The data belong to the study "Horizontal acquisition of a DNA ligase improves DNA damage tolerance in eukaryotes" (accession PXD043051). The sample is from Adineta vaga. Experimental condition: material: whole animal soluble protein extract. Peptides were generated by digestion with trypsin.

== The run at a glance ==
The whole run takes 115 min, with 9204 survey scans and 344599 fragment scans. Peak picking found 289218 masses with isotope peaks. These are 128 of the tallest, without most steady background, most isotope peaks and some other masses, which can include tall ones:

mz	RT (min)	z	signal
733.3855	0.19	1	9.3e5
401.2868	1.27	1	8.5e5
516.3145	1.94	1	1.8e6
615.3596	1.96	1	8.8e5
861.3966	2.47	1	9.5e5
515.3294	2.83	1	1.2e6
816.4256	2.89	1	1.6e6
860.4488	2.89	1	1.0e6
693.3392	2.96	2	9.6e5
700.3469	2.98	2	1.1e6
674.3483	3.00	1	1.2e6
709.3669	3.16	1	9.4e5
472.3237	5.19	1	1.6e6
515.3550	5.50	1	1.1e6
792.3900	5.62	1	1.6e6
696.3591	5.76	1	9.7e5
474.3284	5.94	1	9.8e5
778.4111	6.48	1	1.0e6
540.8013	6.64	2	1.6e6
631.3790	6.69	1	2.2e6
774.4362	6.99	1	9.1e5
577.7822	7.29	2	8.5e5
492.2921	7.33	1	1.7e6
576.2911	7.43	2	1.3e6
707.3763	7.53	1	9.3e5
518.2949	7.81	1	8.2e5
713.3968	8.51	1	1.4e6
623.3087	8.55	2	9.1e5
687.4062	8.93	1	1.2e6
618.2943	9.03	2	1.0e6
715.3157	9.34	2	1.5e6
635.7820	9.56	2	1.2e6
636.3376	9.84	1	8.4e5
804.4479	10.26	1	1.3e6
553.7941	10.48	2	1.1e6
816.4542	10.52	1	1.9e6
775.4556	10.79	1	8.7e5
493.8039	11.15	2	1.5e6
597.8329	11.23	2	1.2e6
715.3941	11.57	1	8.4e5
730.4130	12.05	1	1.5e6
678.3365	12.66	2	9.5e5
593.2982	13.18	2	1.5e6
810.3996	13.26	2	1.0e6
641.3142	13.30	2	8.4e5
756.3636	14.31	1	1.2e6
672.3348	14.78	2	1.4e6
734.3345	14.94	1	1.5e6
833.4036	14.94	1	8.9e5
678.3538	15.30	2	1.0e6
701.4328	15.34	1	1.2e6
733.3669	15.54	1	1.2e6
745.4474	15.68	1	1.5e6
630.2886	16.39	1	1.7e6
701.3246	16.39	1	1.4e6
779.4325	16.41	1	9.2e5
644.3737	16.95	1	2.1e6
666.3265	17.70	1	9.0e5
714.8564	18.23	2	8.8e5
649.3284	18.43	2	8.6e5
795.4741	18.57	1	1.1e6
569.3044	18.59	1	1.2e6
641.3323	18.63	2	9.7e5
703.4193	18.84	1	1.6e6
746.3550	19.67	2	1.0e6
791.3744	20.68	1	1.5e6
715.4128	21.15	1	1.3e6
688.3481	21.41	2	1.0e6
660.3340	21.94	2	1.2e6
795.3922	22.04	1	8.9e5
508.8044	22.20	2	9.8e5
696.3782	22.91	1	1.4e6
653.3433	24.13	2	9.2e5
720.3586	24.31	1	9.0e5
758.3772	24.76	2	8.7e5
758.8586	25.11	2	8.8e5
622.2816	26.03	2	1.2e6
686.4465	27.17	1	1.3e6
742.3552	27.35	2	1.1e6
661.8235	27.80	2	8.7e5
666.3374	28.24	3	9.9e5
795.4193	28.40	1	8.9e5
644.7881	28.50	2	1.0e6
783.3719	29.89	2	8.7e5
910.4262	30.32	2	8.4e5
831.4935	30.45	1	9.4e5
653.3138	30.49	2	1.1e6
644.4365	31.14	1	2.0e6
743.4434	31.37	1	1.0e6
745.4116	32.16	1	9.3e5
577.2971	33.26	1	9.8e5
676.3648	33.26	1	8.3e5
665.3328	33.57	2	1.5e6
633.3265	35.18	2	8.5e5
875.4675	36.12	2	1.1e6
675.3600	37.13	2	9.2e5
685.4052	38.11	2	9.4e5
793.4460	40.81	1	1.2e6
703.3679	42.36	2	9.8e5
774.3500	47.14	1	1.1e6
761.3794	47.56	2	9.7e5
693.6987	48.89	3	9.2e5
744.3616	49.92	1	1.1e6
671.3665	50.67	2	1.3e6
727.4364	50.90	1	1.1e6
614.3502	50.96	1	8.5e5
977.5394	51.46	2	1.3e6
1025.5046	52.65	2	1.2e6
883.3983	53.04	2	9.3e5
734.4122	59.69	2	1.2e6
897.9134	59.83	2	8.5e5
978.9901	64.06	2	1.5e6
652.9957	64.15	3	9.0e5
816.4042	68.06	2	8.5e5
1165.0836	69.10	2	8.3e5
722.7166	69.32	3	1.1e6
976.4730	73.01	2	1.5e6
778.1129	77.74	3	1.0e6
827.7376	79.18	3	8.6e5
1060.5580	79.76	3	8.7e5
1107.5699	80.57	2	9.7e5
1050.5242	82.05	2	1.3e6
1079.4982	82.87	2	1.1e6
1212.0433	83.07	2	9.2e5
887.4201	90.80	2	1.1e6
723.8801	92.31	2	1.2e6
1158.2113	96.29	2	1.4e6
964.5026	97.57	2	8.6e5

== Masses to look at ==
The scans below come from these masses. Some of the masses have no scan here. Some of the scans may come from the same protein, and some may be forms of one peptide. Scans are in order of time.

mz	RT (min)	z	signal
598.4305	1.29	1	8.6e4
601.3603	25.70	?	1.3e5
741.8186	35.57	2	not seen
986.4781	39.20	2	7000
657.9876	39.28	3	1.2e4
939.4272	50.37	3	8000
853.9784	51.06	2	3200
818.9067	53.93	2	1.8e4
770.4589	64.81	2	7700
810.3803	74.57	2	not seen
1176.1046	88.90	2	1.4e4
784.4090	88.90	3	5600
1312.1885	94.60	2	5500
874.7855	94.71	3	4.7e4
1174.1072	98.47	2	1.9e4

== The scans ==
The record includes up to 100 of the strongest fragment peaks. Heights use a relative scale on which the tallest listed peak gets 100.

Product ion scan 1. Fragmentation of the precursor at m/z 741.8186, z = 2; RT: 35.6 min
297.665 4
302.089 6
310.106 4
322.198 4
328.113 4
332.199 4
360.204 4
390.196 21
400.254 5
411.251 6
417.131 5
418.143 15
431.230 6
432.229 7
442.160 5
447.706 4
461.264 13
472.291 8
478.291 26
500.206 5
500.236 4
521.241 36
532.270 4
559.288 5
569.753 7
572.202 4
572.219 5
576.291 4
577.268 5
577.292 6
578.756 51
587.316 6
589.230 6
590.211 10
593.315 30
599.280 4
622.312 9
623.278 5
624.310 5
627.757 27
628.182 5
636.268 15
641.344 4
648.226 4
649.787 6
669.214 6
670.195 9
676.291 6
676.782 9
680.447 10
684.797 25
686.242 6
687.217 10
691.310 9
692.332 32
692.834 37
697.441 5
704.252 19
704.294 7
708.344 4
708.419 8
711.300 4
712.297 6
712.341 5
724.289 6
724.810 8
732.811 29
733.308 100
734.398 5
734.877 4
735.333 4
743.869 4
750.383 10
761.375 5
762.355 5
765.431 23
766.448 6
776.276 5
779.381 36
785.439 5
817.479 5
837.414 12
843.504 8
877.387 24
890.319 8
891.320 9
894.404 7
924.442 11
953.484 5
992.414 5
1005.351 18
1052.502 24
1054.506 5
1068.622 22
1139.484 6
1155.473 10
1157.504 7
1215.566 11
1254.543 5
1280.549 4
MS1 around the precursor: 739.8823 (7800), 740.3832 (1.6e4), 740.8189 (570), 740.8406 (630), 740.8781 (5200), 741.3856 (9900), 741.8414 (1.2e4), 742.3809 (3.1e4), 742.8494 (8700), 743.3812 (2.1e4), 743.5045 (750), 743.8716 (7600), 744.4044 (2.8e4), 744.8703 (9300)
Rank 1: NPDDFDADDFRR
Conf.: favoured
Fragment annotation:
* 478.291 = y3
* 593.315 = y4
* 708.344 = y5
* 779.381 = y6
* 390.196 = y6++
* 894.404 = y7
* 447.706 = y7++
* 521.241 = y8++
* 578.756 = y9++
* 636.268 = y10++
* 684.797 = y11++
* 442.160 = b4
* 589.230 = b5
* 704.252 = b6
* 890.319 = b8
* 1005.351 = b9
* 461.264 = y3-NH3
* 576.291 = y4-NH3
* 691.310 = y5-NH3
* 761.375 = y6-H2O
* 762.355 = y6-NH3
* 877.387 = y7-NH3
* 1139.484 = y9-NH3
* 569.753 = y9-H2O++
* 627.757 = y10-NH3++
* 676.291 = y11-NH3++
* 310.106 = b3-NH3
* 572.202 = b5-NH3
* 686.242 = b6-H2O
* 687.217 = b6-NH3
* 732.811 = p-H2O++
* 733.308 = p-NH3++
* 328.113 = internal PDD
* 590.211 = internal PDDFD

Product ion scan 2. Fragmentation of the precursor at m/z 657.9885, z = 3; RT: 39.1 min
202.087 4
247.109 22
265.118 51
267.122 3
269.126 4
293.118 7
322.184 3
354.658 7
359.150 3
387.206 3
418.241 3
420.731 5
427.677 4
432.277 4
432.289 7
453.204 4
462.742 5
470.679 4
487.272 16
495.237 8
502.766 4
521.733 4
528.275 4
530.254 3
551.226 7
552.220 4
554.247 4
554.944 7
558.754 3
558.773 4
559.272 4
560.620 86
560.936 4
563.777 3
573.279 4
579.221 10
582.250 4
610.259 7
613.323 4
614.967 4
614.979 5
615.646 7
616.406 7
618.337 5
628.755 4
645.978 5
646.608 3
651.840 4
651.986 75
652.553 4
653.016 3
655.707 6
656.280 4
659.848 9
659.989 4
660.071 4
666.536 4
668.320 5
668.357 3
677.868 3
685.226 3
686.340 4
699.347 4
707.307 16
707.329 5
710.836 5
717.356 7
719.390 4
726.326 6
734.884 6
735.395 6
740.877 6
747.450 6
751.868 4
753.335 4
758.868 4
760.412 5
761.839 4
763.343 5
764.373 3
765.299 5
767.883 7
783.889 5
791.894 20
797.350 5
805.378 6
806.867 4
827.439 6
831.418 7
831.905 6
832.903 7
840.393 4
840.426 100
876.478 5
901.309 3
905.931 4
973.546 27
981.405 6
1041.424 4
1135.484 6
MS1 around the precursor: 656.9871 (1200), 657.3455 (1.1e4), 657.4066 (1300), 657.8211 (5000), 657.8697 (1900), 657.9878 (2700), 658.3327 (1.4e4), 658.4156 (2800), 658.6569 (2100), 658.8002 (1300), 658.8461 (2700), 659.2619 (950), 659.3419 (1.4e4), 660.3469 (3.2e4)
Rank 1: EYPDDNHKPEMAIALTK
Conf.: probable
Fragment annotation:
* 432.277 = y4
* 616.406 = y6
* 747.450 = y7
* 876.478 = y8
* 973.546 = y9
* 487.272 = y9++
* 791.894 = y14++
* 840.426 = y15++
* 560.620 = y15+++
* 293.118 = b2
* 668.357 = y12-NH3++
* 831.418 = y15-H2O++
* 831.905 = y15-NH3++
* 981.405 = b8-H2O
* 761.839 = b13-H2O++
* 797.350 = b14-H2O++
* 265.118 = a2
* 651.986 = p-H2O+++
* 387.206 = internal MAIA
* 579.221 = internal PDDNH
* 707.307 = internal PDDNHK

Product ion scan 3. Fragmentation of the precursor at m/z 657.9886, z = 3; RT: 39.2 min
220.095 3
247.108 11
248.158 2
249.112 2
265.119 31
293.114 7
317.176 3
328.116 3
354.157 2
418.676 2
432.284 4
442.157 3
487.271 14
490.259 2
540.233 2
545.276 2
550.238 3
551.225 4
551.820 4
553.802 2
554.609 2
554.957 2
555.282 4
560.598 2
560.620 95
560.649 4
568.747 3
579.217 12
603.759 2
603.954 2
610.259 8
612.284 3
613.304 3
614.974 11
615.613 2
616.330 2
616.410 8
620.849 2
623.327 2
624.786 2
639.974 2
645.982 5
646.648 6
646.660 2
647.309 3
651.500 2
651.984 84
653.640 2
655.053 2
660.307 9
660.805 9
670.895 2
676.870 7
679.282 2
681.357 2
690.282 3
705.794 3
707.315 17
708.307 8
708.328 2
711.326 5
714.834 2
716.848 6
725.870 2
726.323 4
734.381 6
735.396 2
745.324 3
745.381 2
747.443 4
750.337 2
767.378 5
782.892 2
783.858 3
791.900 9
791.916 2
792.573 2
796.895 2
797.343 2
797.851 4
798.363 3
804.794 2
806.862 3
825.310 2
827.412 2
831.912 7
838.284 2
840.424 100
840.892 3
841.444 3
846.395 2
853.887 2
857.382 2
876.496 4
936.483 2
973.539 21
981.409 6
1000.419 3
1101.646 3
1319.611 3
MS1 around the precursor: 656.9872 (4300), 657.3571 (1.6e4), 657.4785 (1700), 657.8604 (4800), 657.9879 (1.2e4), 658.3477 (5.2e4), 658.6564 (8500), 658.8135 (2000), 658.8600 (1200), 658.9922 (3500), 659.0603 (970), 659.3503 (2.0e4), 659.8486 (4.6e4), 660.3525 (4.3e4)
The same precursor as scan 2 and at about the same time. The peaks in common include that scan's y6, y7, y8, y9, y9++, y14++, y15++ and y15+++.
Rank 1: EYPDDNHKPEMAIALTK
Conf.: secure
Fragment annotation:
* 248.158 = y2
* 432.284 = y4
* 616.410 = y6
* 747.443 = y7
* 876.496 = y8
* 973.539 = y9
* 487.271 = y9++
* 1101.646 = y10
* 676.870 = y12++
* 734.381 = y13++
* 791.900 = y14++
* 840.424 = y15++
* 560.620 = y15+++
* 614.974 = y16+++
* 293.114 = b2
* 725.870 = y13-NH3++
* 782.892 = y14-H2O++
* 831.912 = y15-NH3++
* 981.409 = b8-H2O
* 540.233 = b9-NH3++
* 705.794 = b12-NH3++
* 797.343 = b14-H2O++
* 797.851 = b14-NH3++
* 853.887 = b15-H2O++
* 265.119 = a2
* 651.984 = p-H2O+++
* 328.116 = internal PDD
* 442.157 = internal PDDN
* 579.217 = internal PDDNH
* 613.304 = internal PEMAIA
* 707.315 = internal PDDNHK

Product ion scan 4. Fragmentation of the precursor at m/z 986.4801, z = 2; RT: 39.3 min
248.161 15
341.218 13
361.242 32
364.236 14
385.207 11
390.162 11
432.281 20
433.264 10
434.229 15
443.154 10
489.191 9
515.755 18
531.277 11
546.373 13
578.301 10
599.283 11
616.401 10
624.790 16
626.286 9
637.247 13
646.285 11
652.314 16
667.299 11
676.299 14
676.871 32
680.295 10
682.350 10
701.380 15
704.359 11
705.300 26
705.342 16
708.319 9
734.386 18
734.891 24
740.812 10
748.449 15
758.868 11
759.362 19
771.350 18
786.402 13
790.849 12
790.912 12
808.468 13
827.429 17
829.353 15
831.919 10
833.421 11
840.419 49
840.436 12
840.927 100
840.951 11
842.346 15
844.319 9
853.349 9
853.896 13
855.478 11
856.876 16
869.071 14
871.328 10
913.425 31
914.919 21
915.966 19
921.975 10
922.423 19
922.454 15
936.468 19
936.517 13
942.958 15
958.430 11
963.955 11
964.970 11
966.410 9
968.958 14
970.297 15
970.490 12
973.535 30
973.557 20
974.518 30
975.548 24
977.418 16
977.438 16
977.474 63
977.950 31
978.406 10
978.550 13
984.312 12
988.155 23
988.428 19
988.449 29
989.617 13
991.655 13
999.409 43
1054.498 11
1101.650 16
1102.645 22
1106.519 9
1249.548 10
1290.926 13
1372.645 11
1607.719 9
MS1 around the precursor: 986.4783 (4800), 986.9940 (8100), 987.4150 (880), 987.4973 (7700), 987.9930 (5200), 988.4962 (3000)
The same neutral mass as scan 3, at another charge and at about the same time. Recurring here: that scan's y2, y4, y6, y9, y10, y12++, y13++ and y15++.
Rank 1: EYPDDNHKPEMAIALTK
Conf.: secure
Fragment annotation:
* 248.161 = y2
* 361.242 = y3
* 432.281 = y4
* 616.401 = y6
* 973.535 = y9
* 1101.650 = y10
* 676.871 = y12++
* 734.386 = y13++
* 840.419 = y15++
* 921.975 = y16++
* 390.162 = b3
* 871.328 = b7
* 999.409 = b8
* 913.425 = b16++
* 831.919 = y15-NH3++
* 705.300 = b12-H2O++
* 853.896 = b15-H2O++
* 977.474 = p-H2O++
* 977.950 = p-NH3++
* 734.891 = y13++ isotope

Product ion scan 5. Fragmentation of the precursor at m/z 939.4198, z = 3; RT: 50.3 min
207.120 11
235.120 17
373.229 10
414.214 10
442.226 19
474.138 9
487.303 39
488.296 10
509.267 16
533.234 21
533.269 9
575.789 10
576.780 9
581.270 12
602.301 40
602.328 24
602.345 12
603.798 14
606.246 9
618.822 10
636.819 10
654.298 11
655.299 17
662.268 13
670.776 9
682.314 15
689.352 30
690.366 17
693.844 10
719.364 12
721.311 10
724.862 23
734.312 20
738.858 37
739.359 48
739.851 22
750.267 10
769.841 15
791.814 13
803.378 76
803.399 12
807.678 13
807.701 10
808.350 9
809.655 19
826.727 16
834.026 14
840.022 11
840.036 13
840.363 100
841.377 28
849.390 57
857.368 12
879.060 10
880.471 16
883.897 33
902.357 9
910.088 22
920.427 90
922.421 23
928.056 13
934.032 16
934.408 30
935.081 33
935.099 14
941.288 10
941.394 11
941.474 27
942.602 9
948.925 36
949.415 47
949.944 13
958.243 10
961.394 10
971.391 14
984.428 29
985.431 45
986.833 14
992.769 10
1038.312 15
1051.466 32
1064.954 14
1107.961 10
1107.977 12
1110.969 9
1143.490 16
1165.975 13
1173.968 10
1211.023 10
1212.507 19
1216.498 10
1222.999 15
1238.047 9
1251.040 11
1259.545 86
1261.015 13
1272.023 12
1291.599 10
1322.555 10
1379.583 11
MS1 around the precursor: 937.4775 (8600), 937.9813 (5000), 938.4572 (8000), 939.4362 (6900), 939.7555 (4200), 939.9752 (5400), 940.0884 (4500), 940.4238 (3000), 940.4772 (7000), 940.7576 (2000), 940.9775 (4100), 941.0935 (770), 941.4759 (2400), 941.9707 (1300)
Rank 1: ANIPHAYLHGEC(+57.02)IEC(+57.02)MAC(+57.02)SDNVVR
Conf.: secure
Fragment annotation:
* 487.303 = y4
* 602.328 = y5
* 689.352 = y6
* 849.390 = y7
* 920.427 = y8
* 1051.466 = y9
* 606.246 = y10++
* 670.776 = y11++
* 1211.023 = y20++
* 1259.545 = y21++
* 840.036 = y21+++
* 880.471 = b8
* 509.267 = b9++
* 602.301 = b11++
* 682.314 = b12++
* 738.858 = b13++
* 803.378 = b14++
* 948.925 = b16++
* 984.428 = b17++
* 1107.961 = b19++
* 1272.023 = b22++
* 662.268 = y11-NH3++
* 1251.040 = y21-NH3++
* 414.214 = internal YLH
* 719.364 = internal PHAYLH
* 739.359 = b13++ isotope

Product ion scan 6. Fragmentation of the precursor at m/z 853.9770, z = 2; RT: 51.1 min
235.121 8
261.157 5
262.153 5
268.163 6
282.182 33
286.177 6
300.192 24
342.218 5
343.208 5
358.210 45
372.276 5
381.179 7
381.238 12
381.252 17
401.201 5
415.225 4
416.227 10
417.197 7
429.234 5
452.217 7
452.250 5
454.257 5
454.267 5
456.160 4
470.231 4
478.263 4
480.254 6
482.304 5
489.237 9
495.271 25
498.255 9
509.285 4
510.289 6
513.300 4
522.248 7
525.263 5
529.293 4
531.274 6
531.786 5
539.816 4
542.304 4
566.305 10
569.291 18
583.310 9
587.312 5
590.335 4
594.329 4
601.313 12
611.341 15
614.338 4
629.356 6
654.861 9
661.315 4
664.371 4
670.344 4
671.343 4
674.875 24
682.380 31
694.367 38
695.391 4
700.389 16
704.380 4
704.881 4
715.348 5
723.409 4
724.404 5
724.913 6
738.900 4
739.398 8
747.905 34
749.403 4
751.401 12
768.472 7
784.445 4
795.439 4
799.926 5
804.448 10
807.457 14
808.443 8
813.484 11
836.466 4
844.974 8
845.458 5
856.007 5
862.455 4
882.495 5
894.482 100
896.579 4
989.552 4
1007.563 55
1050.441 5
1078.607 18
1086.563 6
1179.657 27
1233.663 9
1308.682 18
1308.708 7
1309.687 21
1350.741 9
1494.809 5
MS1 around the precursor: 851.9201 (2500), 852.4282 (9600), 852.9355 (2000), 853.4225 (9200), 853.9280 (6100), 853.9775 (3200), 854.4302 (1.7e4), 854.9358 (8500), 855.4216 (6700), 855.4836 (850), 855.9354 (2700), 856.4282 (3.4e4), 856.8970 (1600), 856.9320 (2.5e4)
Rank 1: VLSVETALSIQAHPNK
Conf.: secure
Fragment annotation:
* 261.157 = y2
* 358.210 = y3
* 495.271 = y4
* 566.305 = y5
* 694.367 = y6
* 807.457 = y7
* 894.482 = y8
* 1007.563 = y9
* 1078.607 = y10
* 539.816 = y10++
* 1179.657 = y11
* 590.335 = y11++
* 1308.682 = y12
* 654.861 = y12++
* 704.380 = y13++
* 1494.809 = y14
* 747.905 = y14++
* 804.448 = y15++
* 300.192 = b3
* 629.356 = b6
* 700.389 = b7
* 813.484 = b8
* 989.552 = y9-H2O
* 695.391 = y13-H2O++
* 738.900 = y14-H2O++
* 739.398 = y14-NH3++
* 795.439 = y15-H2O++
* 282.182 = b3-H2O
* 381.252 = b4-H2O
* 510.289 = b5-H2O
* 611.341 = b6-H2O
* 682.380 = b7-H2O
* 882.495 = b9-H2O
* 844.974 = p-H2O++
* 845.458 = p-NH3++
* 235.121 = internal HP
* 286.177 = internal TAL
* 417.197 = internal SVET
* 429.234 = internal LSVE
* 704.881 = y13++ isotope
* 1309.687 = y12 isotope

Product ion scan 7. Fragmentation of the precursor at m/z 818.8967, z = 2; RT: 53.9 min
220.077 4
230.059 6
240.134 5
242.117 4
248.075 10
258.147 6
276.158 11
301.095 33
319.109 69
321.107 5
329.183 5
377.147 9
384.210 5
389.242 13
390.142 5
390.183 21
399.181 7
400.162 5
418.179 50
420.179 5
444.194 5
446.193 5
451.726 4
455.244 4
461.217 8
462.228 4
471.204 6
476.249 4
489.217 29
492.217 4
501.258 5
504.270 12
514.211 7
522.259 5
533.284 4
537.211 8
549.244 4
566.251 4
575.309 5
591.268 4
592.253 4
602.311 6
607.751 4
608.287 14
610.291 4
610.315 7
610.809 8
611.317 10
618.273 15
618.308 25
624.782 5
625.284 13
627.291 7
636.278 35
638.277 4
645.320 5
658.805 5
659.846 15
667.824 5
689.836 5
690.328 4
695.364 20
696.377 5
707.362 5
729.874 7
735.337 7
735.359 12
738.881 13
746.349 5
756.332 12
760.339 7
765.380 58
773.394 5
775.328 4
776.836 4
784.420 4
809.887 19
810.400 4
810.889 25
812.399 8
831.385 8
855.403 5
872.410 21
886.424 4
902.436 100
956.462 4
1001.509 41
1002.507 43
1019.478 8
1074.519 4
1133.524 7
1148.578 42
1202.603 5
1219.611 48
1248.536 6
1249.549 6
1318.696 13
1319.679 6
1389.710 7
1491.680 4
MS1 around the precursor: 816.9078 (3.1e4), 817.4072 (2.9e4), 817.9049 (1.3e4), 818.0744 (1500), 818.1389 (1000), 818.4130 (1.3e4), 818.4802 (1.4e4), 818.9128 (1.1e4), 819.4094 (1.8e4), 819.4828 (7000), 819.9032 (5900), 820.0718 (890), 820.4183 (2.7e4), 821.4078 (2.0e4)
Rank 1: C(+57.02)SAVAFVHFNDLEK
Conf.: secure
Fragment annotation:
* 276.158 = y2
* 389.242 = y3
* 504.270 = y4
* 618.308 = y5
* 765.380 = y6
* 902.436 = y7
* 451.726 = y7++
* 1001.509 = y8
* 501.258 = y8++
* 1148.578 = y9
* 1219.611 = y10
* 610.315 = y10++
* 1318.696 = y11
* 659.846 = y11++
* 1389.710 = y12
* 695.364 = y12++
* 738.881 = y13++
* 248.075 = b2
* 319.109 = b3
* 418.179 = b4
* 489.217 = b5
* 636.278 = b6
* 735.359 = b7
* 872.410 = b8
* 1019.478 = b9
* 1133.524 = b10
* 1248.536 = b11
* 624.782 = b11++
* 258.147 = y2-H2O
* 1202.603 = y10-NH3
* 729.874 = y13-H2O++
* 230.059 = b2-H2O
* 301.095 = b3-H2O
* 400.162 = b4-H2O
* 471.204 = b5-H2O
* 618.273 = b6-H2O
* 220.077 = a2
* 390.183 = a4
* 461.217 = a5
* 608.287 = a6
* 707.362 = a7
* 809.887 = p-H2O++
* 329.183 = internal SAVA
* 377.147 = internal FND
* 399.181 = internal HFN
* 455.244 = internal AFVH
* 1002.507 = y8 isotope
* 1249.549 = b11 isotope

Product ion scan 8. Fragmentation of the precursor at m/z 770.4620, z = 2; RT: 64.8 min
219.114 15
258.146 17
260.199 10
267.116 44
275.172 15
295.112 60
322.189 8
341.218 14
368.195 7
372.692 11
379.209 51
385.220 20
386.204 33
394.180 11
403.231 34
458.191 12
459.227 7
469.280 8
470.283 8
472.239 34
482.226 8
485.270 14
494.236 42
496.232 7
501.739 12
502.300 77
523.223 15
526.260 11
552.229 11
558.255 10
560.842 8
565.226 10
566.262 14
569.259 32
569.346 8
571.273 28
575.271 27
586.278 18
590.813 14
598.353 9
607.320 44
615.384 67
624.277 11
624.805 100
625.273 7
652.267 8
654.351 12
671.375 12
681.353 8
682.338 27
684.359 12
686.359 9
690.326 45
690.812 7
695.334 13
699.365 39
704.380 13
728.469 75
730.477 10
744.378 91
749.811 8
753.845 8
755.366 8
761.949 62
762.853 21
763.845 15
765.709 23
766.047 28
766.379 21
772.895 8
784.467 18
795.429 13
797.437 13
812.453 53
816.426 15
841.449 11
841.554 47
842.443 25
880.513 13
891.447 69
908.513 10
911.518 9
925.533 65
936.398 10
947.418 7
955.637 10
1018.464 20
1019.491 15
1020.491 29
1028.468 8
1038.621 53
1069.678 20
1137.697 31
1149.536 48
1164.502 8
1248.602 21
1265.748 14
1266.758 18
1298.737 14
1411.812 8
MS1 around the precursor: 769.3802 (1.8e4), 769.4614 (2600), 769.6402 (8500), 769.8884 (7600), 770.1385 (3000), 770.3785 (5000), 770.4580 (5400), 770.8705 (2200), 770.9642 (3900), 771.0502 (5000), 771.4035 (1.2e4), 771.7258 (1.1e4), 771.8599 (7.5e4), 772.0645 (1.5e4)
Rank 1: KLDDNLLLIVQQK
Conf.: secure
Fragment annotation:
* 275.172 = y2
* 403.231 = y3
* 502.300 = y4
* 615.384 = y5
* 728.469 = y6
* 841.554 = y7
* 1298.737 = y11
* 1411.812 = y12
* 472.239 = b4
* 586.278 = b5
* 699.365 = b6
* 812.453 = b7
* 925.533 = b8
* 1038.621 = b9
* 1137.697 = b10
* 569.346 = b10++
* 1265.748 = b11
* 258.146 = y2-NH3
* 385.220 = y3-H2O
* 386.204 = y3-NH3
* 485.270 = y4-NH3
* 598.353 = y5-NH3
* 569.259 = b5-NH3
* 681.353 = b6-H2O
* 682.338 = b6-NH3
* 795.429 = b7-NH3
* 908.513 = b8-NH3
* 560.842 = b10-NH3++
* 671.375 = a6
* 761.949 = p-NH3++
* 341.218 = internal NLL
* 458.191 = internal LDDN
* 469.280 = internal IVQQ
* 1266.758 = b11 isotope

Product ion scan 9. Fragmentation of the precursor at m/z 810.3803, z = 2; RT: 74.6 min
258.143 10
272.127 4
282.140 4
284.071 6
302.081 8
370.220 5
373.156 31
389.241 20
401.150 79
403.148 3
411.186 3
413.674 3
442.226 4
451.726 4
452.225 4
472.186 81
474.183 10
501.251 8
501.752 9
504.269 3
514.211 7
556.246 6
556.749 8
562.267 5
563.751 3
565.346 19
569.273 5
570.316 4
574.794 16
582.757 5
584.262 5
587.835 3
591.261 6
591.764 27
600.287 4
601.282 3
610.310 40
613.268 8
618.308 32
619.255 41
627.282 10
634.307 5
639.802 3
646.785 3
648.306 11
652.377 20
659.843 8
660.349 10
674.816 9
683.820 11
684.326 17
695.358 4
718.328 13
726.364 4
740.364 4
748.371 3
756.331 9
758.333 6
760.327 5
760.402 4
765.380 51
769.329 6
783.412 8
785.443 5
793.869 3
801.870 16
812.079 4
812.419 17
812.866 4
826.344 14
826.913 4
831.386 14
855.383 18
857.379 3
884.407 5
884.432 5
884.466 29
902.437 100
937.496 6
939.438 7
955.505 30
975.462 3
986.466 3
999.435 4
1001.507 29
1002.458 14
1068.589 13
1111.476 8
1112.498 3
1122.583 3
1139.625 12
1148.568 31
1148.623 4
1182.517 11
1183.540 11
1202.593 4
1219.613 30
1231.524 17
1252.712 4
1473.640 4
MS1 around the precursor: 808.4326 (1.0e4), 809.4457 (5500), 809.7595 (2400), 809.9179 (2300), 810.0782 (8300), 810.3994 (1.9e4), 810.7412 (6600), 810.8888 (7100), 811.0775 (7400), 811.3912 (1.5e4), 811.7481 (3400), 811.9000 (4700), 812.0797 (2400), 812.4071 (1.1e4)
Against scan 7, this peptide measures about 17.03 Da lighter. The peaks in common include that scan's y7++, y8, y8++, y9, y10, y10++, y11++ and y12++. Moved by the same mass: scan 7's b3 to 302.081, b4 to 401.150, b5 to 472.186, b6 to 619.255, b7 to 718.328.
Rank 1: C(+39.99)SAVAFVHFNDLEK
Conf.: favoured
Fragment annotation:
* 389.241 = y3
* 504.269 = y4
* 618.308 = y5
* 765.380 = y6
* 902.437 = y7
* 451.726 = y7++
* 1001.507 = y8
* 501.251 = y8++
* 1148.568 = y9
* 574.794 = y9++
* 1219.613 = y10
* 610.310 = y10++
* 659.843 = y11++
* 695.358 = y12++
* 302.081 = b3
* 401.150 = b4
* 472.186 = b5
* 619.255 = b6
* 718.328 = b7
* 855.383 = b8
* 1002.458 = b9
* 1231.524 = b11
* 1473.640 = b13
* 258.143 = y2-H2O
* 601.282 = y5-NH3
* 884.432 = y7-H2O
* 1202.593 = y10-NH3
* 284.071 = b3-H2O
* 373.156 = a4
* 591.261 = a6
* 801.870 = p-NH3++
* 452.225 = y7++ isotope
* 501.752 = y8++ isotope
* 660.349 = y11++ isotope

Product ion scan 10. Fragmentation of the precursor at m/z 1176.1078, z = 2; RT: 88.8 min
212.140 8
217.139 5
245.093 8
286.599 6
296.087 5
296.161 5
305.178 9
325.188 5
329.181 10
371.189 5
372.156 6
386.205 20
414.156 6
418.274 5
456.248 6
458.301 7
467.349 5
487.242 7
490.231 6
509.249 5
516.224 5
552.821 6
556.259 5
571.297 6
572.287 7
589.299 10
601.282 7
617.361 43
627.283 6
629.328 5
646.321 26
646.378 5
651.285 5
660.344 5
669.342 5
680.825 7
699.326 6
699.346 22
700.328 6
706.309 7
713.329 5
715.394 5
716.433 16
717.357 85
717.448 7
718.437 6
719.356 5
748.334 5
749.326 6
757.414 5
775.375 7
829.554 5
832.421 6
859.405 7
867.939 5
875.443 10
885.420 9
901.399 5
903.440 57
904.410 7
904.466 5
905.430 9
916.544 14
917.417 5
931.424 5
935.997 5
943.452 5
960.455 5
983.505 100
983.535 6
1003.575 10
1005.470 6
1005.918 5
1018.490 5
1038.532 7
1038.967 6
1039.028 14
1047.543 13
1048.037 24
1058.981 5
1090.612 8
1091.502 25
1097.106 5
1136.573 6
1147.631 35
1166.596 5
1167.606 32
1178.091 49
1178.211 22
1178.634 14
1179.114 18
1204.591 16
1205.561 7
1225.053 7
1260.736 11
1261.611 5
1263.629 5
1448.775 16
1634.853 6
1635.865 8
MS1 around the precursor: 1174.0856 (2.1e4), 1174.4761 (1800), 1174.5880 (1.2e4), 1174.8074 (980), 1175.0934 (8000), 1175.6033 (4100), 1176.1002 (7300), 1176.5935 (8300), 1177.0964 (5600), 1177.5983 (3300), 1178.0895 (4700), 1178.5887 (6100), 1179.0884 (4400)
Rank 1: GTVQPYAWGMIGSSSLVAQLASK
Conf.: secure
Fragment annotation:
* 305.178 = y3
* 418.274 = y4
* 617.361 = y6
* 716.433 = y7
* 916.544 = y9
* 1003.575 = y10
* 1090.612 = y11
* 1147.631 = y12
* 1260.736 = y13
* 1448.775 = y15
* 1634.853 = y16
* 983.505 = y19++
* 1047.543 = y20++
* 386.205 = b4
* 646.321 = b6
* 717.357 = b7
* 903.440 = b8
* 960.455 = b9
* 1091.502 = b10
* 1204.591 = b11
* 1261.611 = b12
* 1038.532 = y20-H2O++
* 1039.028 = y20-NH3++
* 699.346 = b7-H2O
* 700.328 = b7-NH3
* 885.420 = b8-H2O
* 875.443 = a8
* 1167.606 = p-NH3++
* 325.188 = internal VQP
* 329.181 = internal TVQ
* 1048.037 = y20++ isotope
* 1635.865 = y16 isotope

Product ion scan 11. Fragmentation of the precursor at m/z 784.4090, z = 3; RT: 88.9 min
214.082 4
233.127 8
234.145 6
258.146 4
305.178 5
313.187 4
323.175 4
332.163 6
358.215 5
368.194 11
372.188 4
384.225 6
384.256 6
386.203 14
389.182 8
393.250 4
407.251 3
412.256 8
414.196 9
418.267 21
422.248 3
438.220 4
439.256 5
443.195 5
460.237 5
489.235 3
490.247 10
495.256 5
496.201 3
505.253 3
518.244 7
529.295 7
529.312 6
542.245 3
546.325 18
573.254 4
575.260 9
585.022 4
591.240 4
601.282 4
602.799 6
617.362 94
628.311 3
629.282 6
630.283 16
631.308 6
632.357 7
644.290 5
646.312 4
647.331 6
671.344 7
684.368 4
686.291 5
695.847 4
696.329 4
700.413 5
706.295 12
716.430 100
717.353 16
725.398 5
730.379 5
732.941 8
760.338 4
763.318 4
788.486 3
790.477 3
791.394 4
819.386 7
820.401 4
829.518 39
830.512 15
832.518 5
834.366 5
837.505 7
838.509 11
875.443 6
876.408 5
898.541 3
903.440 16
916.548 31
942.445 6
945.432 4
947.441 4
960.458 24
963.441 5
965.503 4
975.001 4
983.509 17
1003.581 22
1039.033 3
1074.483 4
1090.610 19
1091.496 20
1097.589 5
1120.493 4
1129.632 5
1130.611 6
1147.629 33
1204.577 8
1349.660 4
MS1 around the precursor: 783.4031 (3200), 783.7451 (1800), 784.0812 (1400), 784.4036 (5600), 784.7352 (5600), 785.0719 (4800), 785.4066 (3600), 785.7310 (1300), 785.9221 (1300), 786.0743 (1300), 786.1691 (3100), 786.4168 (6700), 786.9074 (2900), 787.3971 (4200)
The same neutral mass as scan 10, at another charge and at about the same time. Shared peaks include that scan's y4, y6, y7, y9, y10, y11, y12 and y19++.
Rank 1: GTVQPYAWGMIGSSSLVAQLASK
Conf.: secure
Fragment annotation:
* 234.145 = y2
* 305.178 = y3
* 418.267 = y4
* 546.325 = y5
* 617.362 = y6
* 716.430 = y7
* 829.518 = y8
* 916.548 = y9
* 1003.581 = y10
* 1090.610 = y11
* 1147.629 = y12
* 983.509 = y19++
* 258.146 = b3
* 386.203 = b4
* 646.312 = b6
* 717.353 = b7
* 903.440 = b8
* 960.458 = b9
* 1091.496 = b10
* 1204.577 = b11
* 529.295 = y5-NH3
* 898.541 = y9-H2O
* 1129.632 = y12-H2O
* 1130.611 = y12-NH3
* 975.001 = y19-NH3++
* 1039.033 = y20-NH3++
* 368.194 = b4-H2O
* 628.311 = b6-H2O
* 942.445 = b9-H2O
* 1074.483 = b10-NH3
* 875.443 = a8
* 313.187 = internal AQL
* 332.163 = internal PYA
* 384.225 = internal AQLA
* 389.182 = internal QPY
* 412.256 = internal LVAQ
* 575.260 = internal PYAWG

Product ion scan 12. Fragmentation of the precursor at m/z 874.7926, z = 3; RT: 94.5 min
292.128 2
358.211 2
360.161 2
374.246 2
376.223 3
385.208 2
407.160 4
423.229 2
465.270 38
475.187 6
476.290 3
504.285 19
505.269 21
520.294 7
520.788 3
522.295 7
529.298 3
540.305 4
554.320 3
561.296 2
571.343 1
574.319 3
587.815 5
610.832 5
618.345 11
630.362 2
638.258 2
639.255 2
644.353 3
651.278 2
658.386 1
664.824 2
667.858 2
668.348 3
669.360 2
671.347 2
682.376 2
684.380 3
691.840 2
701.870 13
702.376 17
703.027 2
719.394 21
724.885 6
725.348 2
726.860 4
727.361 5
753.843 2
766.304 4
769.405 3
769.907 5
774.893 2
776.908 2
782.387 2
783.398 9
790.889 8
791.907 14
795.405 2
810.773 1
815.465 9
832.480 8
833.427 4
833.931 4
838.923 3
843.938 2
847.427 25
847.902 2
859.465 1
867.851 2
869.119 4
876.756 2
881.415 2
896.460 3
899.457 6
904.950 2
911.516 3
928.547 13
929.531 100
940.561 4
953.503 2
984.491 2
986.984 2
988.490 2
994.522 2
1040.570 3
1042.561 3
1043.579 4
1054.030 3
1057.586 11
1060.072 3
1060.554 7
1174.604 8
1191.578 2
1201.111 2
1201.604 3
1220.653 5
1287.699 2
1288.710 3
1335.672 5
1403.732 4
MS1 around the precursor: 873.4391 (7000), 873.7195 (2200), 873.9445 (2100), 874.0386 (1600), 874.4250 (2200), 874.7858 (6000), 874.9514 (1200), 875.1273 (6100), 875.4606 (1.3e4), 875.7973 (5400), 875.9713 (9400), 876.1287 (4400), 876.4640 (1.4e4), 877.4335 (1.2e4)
Rank 1: FKDIPTLIDMLDYQPLTIQ(+0.98)QTK
Conf.: probable
Lower-ranked matches: FKDIPTLIDMLDYQPLTIQQ(+0.98)TK (outside chance)
These differ only in where the modification sits.
Fragment annotation (first sequence):
* 376.223 = y3
* 505.269 = y4
* 618.345 = y5
* 719.394 = y6
* 832.480 = y7
* 929.531 = y8
* 465.270 = y8++
* 1057.586 = y9
* 529.298 = y9++
* 1220.653 = y10
* 610.832 = y10++
* 1335.672 = y11
* 668.348 = y11++
* 724.885 = y12++
* 1060.072 = y18++
* 504.285 = b4
* 702.376 = b6
* 815.465 = b7
* 928.547 = b8
* 1043.579 = b9
* 522.295 = b9++
* 1174.604 = b10
* 587.815 = b10++
* 1287.699 = b11
* 644.353 = b11++
* 701.870 = b12++
* 783.398 = b13++
* 847.427 = b14++
* 358.211 = y3-H2O
* 1040.570 = y9-NH3
* 520.294 = y9-H2O++
* 520.788 = y9-NH3++
* 684.380 = b6-H2O
* 911.516 = b8-NH3
* 774.893 = b13-NH3++
* 838.923 = b14-NH3++
* 994.522 = b17-NH3++
* 476.290 = a4
* 869.119 = p-NH3+++
* 292.128 = internal YQ
* 360.161 = internal IDM
* 475.187 = internal DMLD
* 540.305 = internal PTLID
* 554.320 = internal PLTIQ(+0.98)
* 671.347 = internal PTLIDM
* 682.376 = internal PLTIQ(+0.98)Q
* 1288.710 = b11 isotope

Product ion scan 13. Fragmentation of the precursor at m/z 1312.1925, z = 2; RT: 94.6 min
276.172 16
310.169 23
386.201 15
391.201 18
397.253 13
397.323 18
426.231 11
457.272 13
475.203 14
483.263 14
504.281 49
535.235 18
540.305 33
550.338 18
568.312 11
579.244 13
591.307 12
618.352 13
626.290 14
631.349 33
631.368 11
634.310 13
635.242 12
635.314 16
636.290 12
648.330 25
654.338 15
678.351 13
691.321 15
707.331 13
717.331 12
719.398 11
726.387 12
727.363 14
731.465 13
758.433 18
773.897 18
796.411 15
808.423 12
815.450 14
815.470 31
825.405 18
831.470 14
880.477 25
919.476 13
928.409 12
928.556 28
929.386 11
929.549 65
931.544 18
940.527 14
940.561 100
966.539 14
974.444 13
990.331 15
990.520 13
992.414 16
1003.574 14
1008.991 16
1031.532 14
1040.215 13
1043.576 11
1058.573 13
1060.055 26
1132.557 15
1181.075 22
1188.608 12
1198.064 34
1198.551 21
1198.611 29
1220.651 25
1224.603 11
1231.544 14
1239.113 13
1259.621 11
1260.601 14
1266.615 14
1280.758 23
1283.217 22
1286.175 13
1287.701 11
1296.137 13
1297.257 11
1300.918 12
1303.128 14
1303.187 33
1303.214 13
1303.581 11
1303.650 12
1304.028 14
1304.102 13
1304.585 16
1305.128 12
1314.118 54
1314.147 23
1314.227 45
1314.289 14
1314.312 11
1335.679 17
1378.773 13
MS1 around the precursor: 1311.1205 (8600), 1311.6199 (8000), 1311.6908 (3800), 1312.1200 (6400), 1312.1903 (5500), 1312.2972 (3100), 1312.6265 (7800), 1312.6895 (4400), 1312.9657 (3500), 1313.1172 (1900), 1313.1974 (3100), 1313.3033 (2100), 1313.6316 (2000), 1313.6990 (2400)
Rank 1: unknown

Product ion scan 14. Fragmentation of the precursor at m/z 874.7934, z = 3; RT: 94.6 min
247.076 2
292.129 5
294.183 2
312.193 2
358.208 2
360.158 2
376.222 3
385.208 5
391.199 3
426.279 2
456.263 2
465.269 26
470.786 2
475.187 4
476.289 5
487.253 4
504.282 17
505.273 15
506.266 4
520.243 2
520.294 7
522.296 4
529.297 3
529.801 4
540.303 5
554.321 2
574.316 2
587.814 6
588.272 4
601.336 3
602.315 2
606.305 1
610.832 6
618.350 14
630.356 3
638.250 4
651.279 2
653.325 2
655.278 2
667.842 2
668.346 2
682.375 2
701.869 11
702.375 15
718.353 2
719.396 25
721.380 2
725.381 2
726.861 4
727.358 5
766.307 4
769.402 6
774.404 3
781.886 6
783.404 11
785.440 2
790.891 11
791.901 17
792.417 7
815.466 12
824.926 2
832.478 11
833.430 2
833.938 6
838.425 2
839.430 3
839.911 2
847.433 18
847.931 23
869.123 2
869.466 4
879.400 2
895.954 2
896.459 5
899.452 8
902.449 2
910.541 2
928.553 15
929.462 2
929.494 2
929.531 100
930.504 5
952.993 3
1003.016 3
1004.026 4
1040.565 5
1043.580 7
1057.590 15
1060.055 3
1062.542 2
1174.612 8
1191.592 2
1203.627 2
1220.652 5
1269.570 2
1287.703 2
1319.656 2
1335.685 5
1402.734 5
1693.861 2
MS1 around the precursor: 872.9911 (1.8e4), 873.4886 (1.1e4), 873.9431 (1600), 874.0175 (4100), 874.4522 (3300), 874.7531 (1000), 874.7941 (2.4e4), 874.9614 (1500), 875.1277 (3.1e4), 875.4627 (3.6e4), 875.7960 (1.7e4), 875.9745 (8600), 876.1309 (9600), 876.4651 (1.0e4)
The same precursor as scan 12 and at about the same time. Shared peaks include that scan's y8++, y9, y9++, y10, y10++, y11, y11++ and y18++.
Rank 1: FKDIPTLIDMLDYQPLTIQ(+0.98)QTK
Conf.: probable
Fragment annotation:
* 376.222 = y3
* 618.350 = y5
* 719.396 = y6
* 832.478 = y7
* 929.531 = y8
* 465.269 = y8++
* 1057.590 = y9
* 529.297 = y9++
* 1220.652 = y10
* 610.832 = y10++
* 1335.685 = y11
* 668.346 = y11++
* 847.931 = y14++
* 1060.055 = y18++
* 391.199 = b3
* 504.282 = b4
* 601.336 = b5
* 702.375 = b6
* 815.466 = b7
* 928.553 = b8
* 1043.580 = b9
* 522.296 = b9++
* 1174.612 = b10
* 587.814 = b10++
* 1287.703 = b11
* 1402.734 = b12
* 701.869 = b12++
* 783.404 = b13++
* 1693.861 = b14
* 847.433 = b14++
* 895.954 = b15++
* 1003.016 = b17++
* 358.208 = y3-H2O
* 1040.565 = y9-NH3
* 520.294 = y9-H2O++
* 1203.627 = y10-NH3
* 602.315 = y10-NH3++
* 781.886 = y13-NH3++
* 487.253 = b4-NH3
* 910.541 = b8-H2O
* 456.263 = b8-NH3++
* 774.404 = b13-H2O++
* 838.425 = b14-H2O++
* 476.289 = a4
* 869.123 = p-NH3+++
* 247.076 = internal DM
* 292.129 = internal YQ
* 294.183 = internal IPT-H2O
* 312.193 = internal IPT
* 360.158 = internal IDM
* 475.187 = internal DMLD
* 520.243 = internal LDYQ
* 540.303 = internal PTLID
* 554.321 = internal PLTIQ(+0.98)
* 682.375 = internal PLTIQ(+0.98)Q
* 896.459 = b15++ isotope

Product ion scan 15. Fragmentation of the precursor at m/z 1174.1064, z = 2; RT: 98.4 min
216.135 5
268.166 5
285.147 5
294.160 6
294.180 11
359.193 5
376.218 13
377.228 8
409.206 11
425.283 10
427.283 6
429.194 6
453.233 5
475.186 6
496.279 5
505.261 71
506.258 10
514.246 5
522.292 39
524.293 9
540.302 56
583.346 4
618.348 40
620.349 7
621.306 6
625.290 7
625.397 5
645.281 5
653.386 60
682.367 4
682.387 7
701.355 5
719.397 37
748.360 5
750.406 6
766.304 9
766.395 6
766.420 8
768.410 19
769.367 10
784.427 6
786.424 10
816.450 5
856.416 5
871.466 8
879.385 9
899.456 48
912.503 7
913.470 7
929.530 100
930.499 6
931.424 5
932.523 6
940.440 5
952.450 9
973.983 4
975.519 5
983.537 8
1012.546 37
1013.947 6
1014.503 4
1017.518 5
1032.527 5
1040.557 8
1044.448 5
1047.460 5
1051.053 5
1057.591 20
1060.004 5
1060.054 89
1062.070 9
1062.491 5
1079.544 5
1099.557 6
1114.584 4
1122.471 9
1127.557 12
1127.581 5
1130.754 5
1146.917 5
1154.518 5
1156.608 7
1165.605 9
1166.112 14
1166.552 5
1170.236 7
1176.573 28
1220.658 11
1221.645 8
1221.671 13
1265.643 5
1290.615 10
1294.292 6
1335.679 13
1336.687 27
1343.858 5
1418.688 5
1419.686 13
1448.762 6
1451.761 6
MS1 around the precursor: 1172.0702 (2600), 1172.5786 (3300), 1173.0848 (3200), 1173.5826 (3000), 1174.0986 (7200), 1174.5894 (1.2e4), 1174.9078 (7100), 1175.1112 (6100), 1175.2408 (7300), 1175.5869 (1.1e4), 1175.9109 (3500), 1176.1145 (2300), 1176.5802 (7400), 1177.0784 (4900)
Against scan 12, this peptide measures about 275.16 Da lighter. Shared peaks include scan 12's y4, y5, y6, y8, y9, y10, y11 and y18++. Moved by the same mass: that scan's b7 to 540.302 (b5 here), b8 to 653.386 (b6 here), b9 to 768.410 (b7 here), b10 to 899.456 (b8 here), b11 to 1012.546 (b9 here).
Rank 1: DIPTLIDMLDYQPLTIQ(+0.98)QTK
Conf.: secure
Fragment annotation:
* 376.218 = y3
* 505.261 = y4
* 618.348 = y5
* 719.397 = y6
* 929.530 = y8
* 1057.591 = y9
* 1220.658 = y10
* 1335.679 = y11
* 1448.762 = y12
* 1060.054 = y18++
* 540.302 = b5
* 653.386 = b6
* 768.410 = b7
* 899.456 = b8
* 1012.546 = b9
* 1127.557 = b10
* 1290.615 = b11
* 1418.688 = b12
* 359.193 = y3-NH3
* 912.503 = y8-NH3
* 1040.557 = y9-NH3
* 1051.053 = y18-H2O++
* 409.206 = b4-H2O
* 522.292 = b5-H2O
* 750.406 = b7-H2O
* 1165.605 = p-NH3++
* 475.186 = internal DMLD
* 1166.112 = p-NH3++ isotope
* 1221.671 = y10 isotope

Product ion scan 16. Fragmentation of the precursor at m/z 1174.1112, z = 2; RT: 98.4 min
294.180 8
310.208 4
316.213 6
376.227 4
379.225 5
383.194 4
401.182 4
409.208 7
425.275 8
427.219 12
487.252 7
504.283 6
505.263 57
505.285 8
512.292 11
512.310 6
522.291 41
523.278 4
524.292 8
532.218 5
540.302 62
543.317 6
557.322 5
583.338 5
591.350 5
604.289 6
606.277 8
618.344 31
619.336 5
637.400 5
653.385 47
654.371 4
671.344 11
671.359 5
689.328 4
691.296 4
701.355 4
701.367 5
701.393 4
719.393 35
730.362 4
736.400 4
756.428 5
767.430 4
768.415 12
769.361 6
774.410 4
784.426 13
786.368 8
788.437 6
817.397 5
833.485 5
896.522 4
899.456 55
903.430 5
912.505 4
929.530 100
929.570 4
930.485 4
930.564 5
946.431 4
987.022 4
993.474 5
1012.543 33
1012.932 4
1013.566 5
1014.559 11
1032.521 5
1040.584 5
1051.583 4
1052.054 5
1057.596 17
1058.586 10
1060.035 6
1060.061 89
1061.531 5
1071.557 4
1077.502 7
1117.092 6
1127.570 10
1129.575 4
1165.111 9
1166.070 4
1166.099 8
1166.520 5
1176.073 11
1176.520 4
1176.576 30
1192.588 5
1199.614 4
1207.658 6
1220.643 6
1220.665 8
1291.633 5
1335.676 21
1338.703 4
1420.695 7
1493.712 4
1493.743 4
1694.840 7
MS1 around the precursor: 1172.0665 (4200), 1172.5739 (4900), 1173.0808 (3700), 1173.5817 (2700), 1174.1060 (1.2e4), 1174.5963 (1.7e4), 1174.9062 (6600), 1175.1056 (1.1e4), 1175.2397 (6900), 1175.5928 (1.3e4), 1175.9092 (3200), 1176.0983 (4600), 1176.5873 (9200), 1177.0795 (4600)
Same precursor as scan 15 and at about the same time. The peaks in common include that scan's y4, y5, y6, y8, y9, y10, y11 and y18++.
Rank 1: DIPTLIDMLDYQPLTIQ(+0.98)QTK
Conf.: favoured
Lower-ranked matches: DIPTLIDMLDYQPLTIQQ(+0.98)TK (outside chance)
These differ only in where the modification sits.
Fragment annotation (first sequence):
* 505.263 = y4
* 618.344 = y5
* 719.393 = y6
* 929.530 = y8
* 1057.596 = y9
* 1220.643 = y10
* 1335.676 = y11
* 1694.840 = y14
* 1060.061 = y18++
* 427.219 = b4
* 540.302 = b5
* 653.385 = b6
* 768.415 = b7
* 899.456 = b8
* 1012.543 = b9
* 1127.570 = b10
* 487.252 = y4-H2O
* 701.393 = y6-H2O
* 912.505 = y8-NH3
* 409.208 = b4-H2O
* 522.291 = b5-H2O
* 512.310 = a5
* 1165.111 = p-H2O++
* 425.275 = internal IPTL
* 671.344 = internal PTLIDM

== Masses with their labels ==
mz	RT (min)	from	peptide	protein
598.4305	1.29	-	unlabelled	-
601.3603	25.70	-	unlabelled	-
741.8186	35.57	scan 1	NPDDFDADDFRR (uncertain)	-
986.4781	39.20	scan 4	EYPDDNHKPEMAIALTK	mannose-6-phosphate isomerase (A0A815ZXY7)
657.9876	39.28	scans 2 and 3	EYPDDNHKPEMAIALTK	mannose-6-phosphate isomerase (A0A815ZXY7)
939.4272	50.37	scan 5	ANIPHAYLHGEC(+57.02)IEC(+57.02)MAC(+57.02)SDNVVR	mannose-6-phosphate isomerase (A0A815ZXY7) (or a close relative)
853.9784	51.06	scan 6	VLSVETALSIQAHPNK	mannose-6-phosphate isomerase (A0A815ZXY7)
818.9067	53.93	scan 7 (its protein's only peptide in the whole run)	C(+57.02)SAVAFVHFNDLEK	ADP-ribosylglycohydrolase (A0A815K7S9) (rests on one peptide)
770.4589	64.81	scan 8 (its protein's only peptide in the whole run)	KLDDNLLLIVQQK	glycerol kinase (A0A813Q9M9) (rests on one peptide)
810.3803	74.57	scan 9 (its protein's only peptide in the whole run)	C(+39.99)SAVAFVHFNDLEK (uncertain)	ADP-ribosylglycohydrolase (A0A815K7S9), if the peptide is right (rests on one peptide)
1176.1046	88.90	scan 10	GTVQPYAWGMIGSSSLVAQLASK	a variant or close relative of mannose-6-phosphate isomerase (A0A815ZXY7)
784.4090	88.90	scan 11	GTVQPYAWGMIGSSSLVAQLASK	a variant or close relative of mannose-6-phosphate isomerase (A0A815ZXY7)
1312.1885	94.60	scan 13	unlabelled	-
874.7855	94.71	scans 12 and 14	FKDIPTLIDMLDYQPLTIQ(+0.98)QTK	mannose-6-phosphate isomerase (A0A815ZXY7)
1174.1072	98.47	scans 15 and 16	DIPTLIDMLDYQPLTIQ(+0.98)QTK	mannose-6-phosphate isomerase (A0A815ZXY7)

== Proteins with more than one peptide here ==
- Scans 2, 3, 4, 5, 6, 10, 11, 12, 14, 15 and 16: 6 peptides of mannose-6-phosphate isomerase (EDS130_LOCUS1615, A0A815ZXY7, Adineta ricciae) or of its close relatives.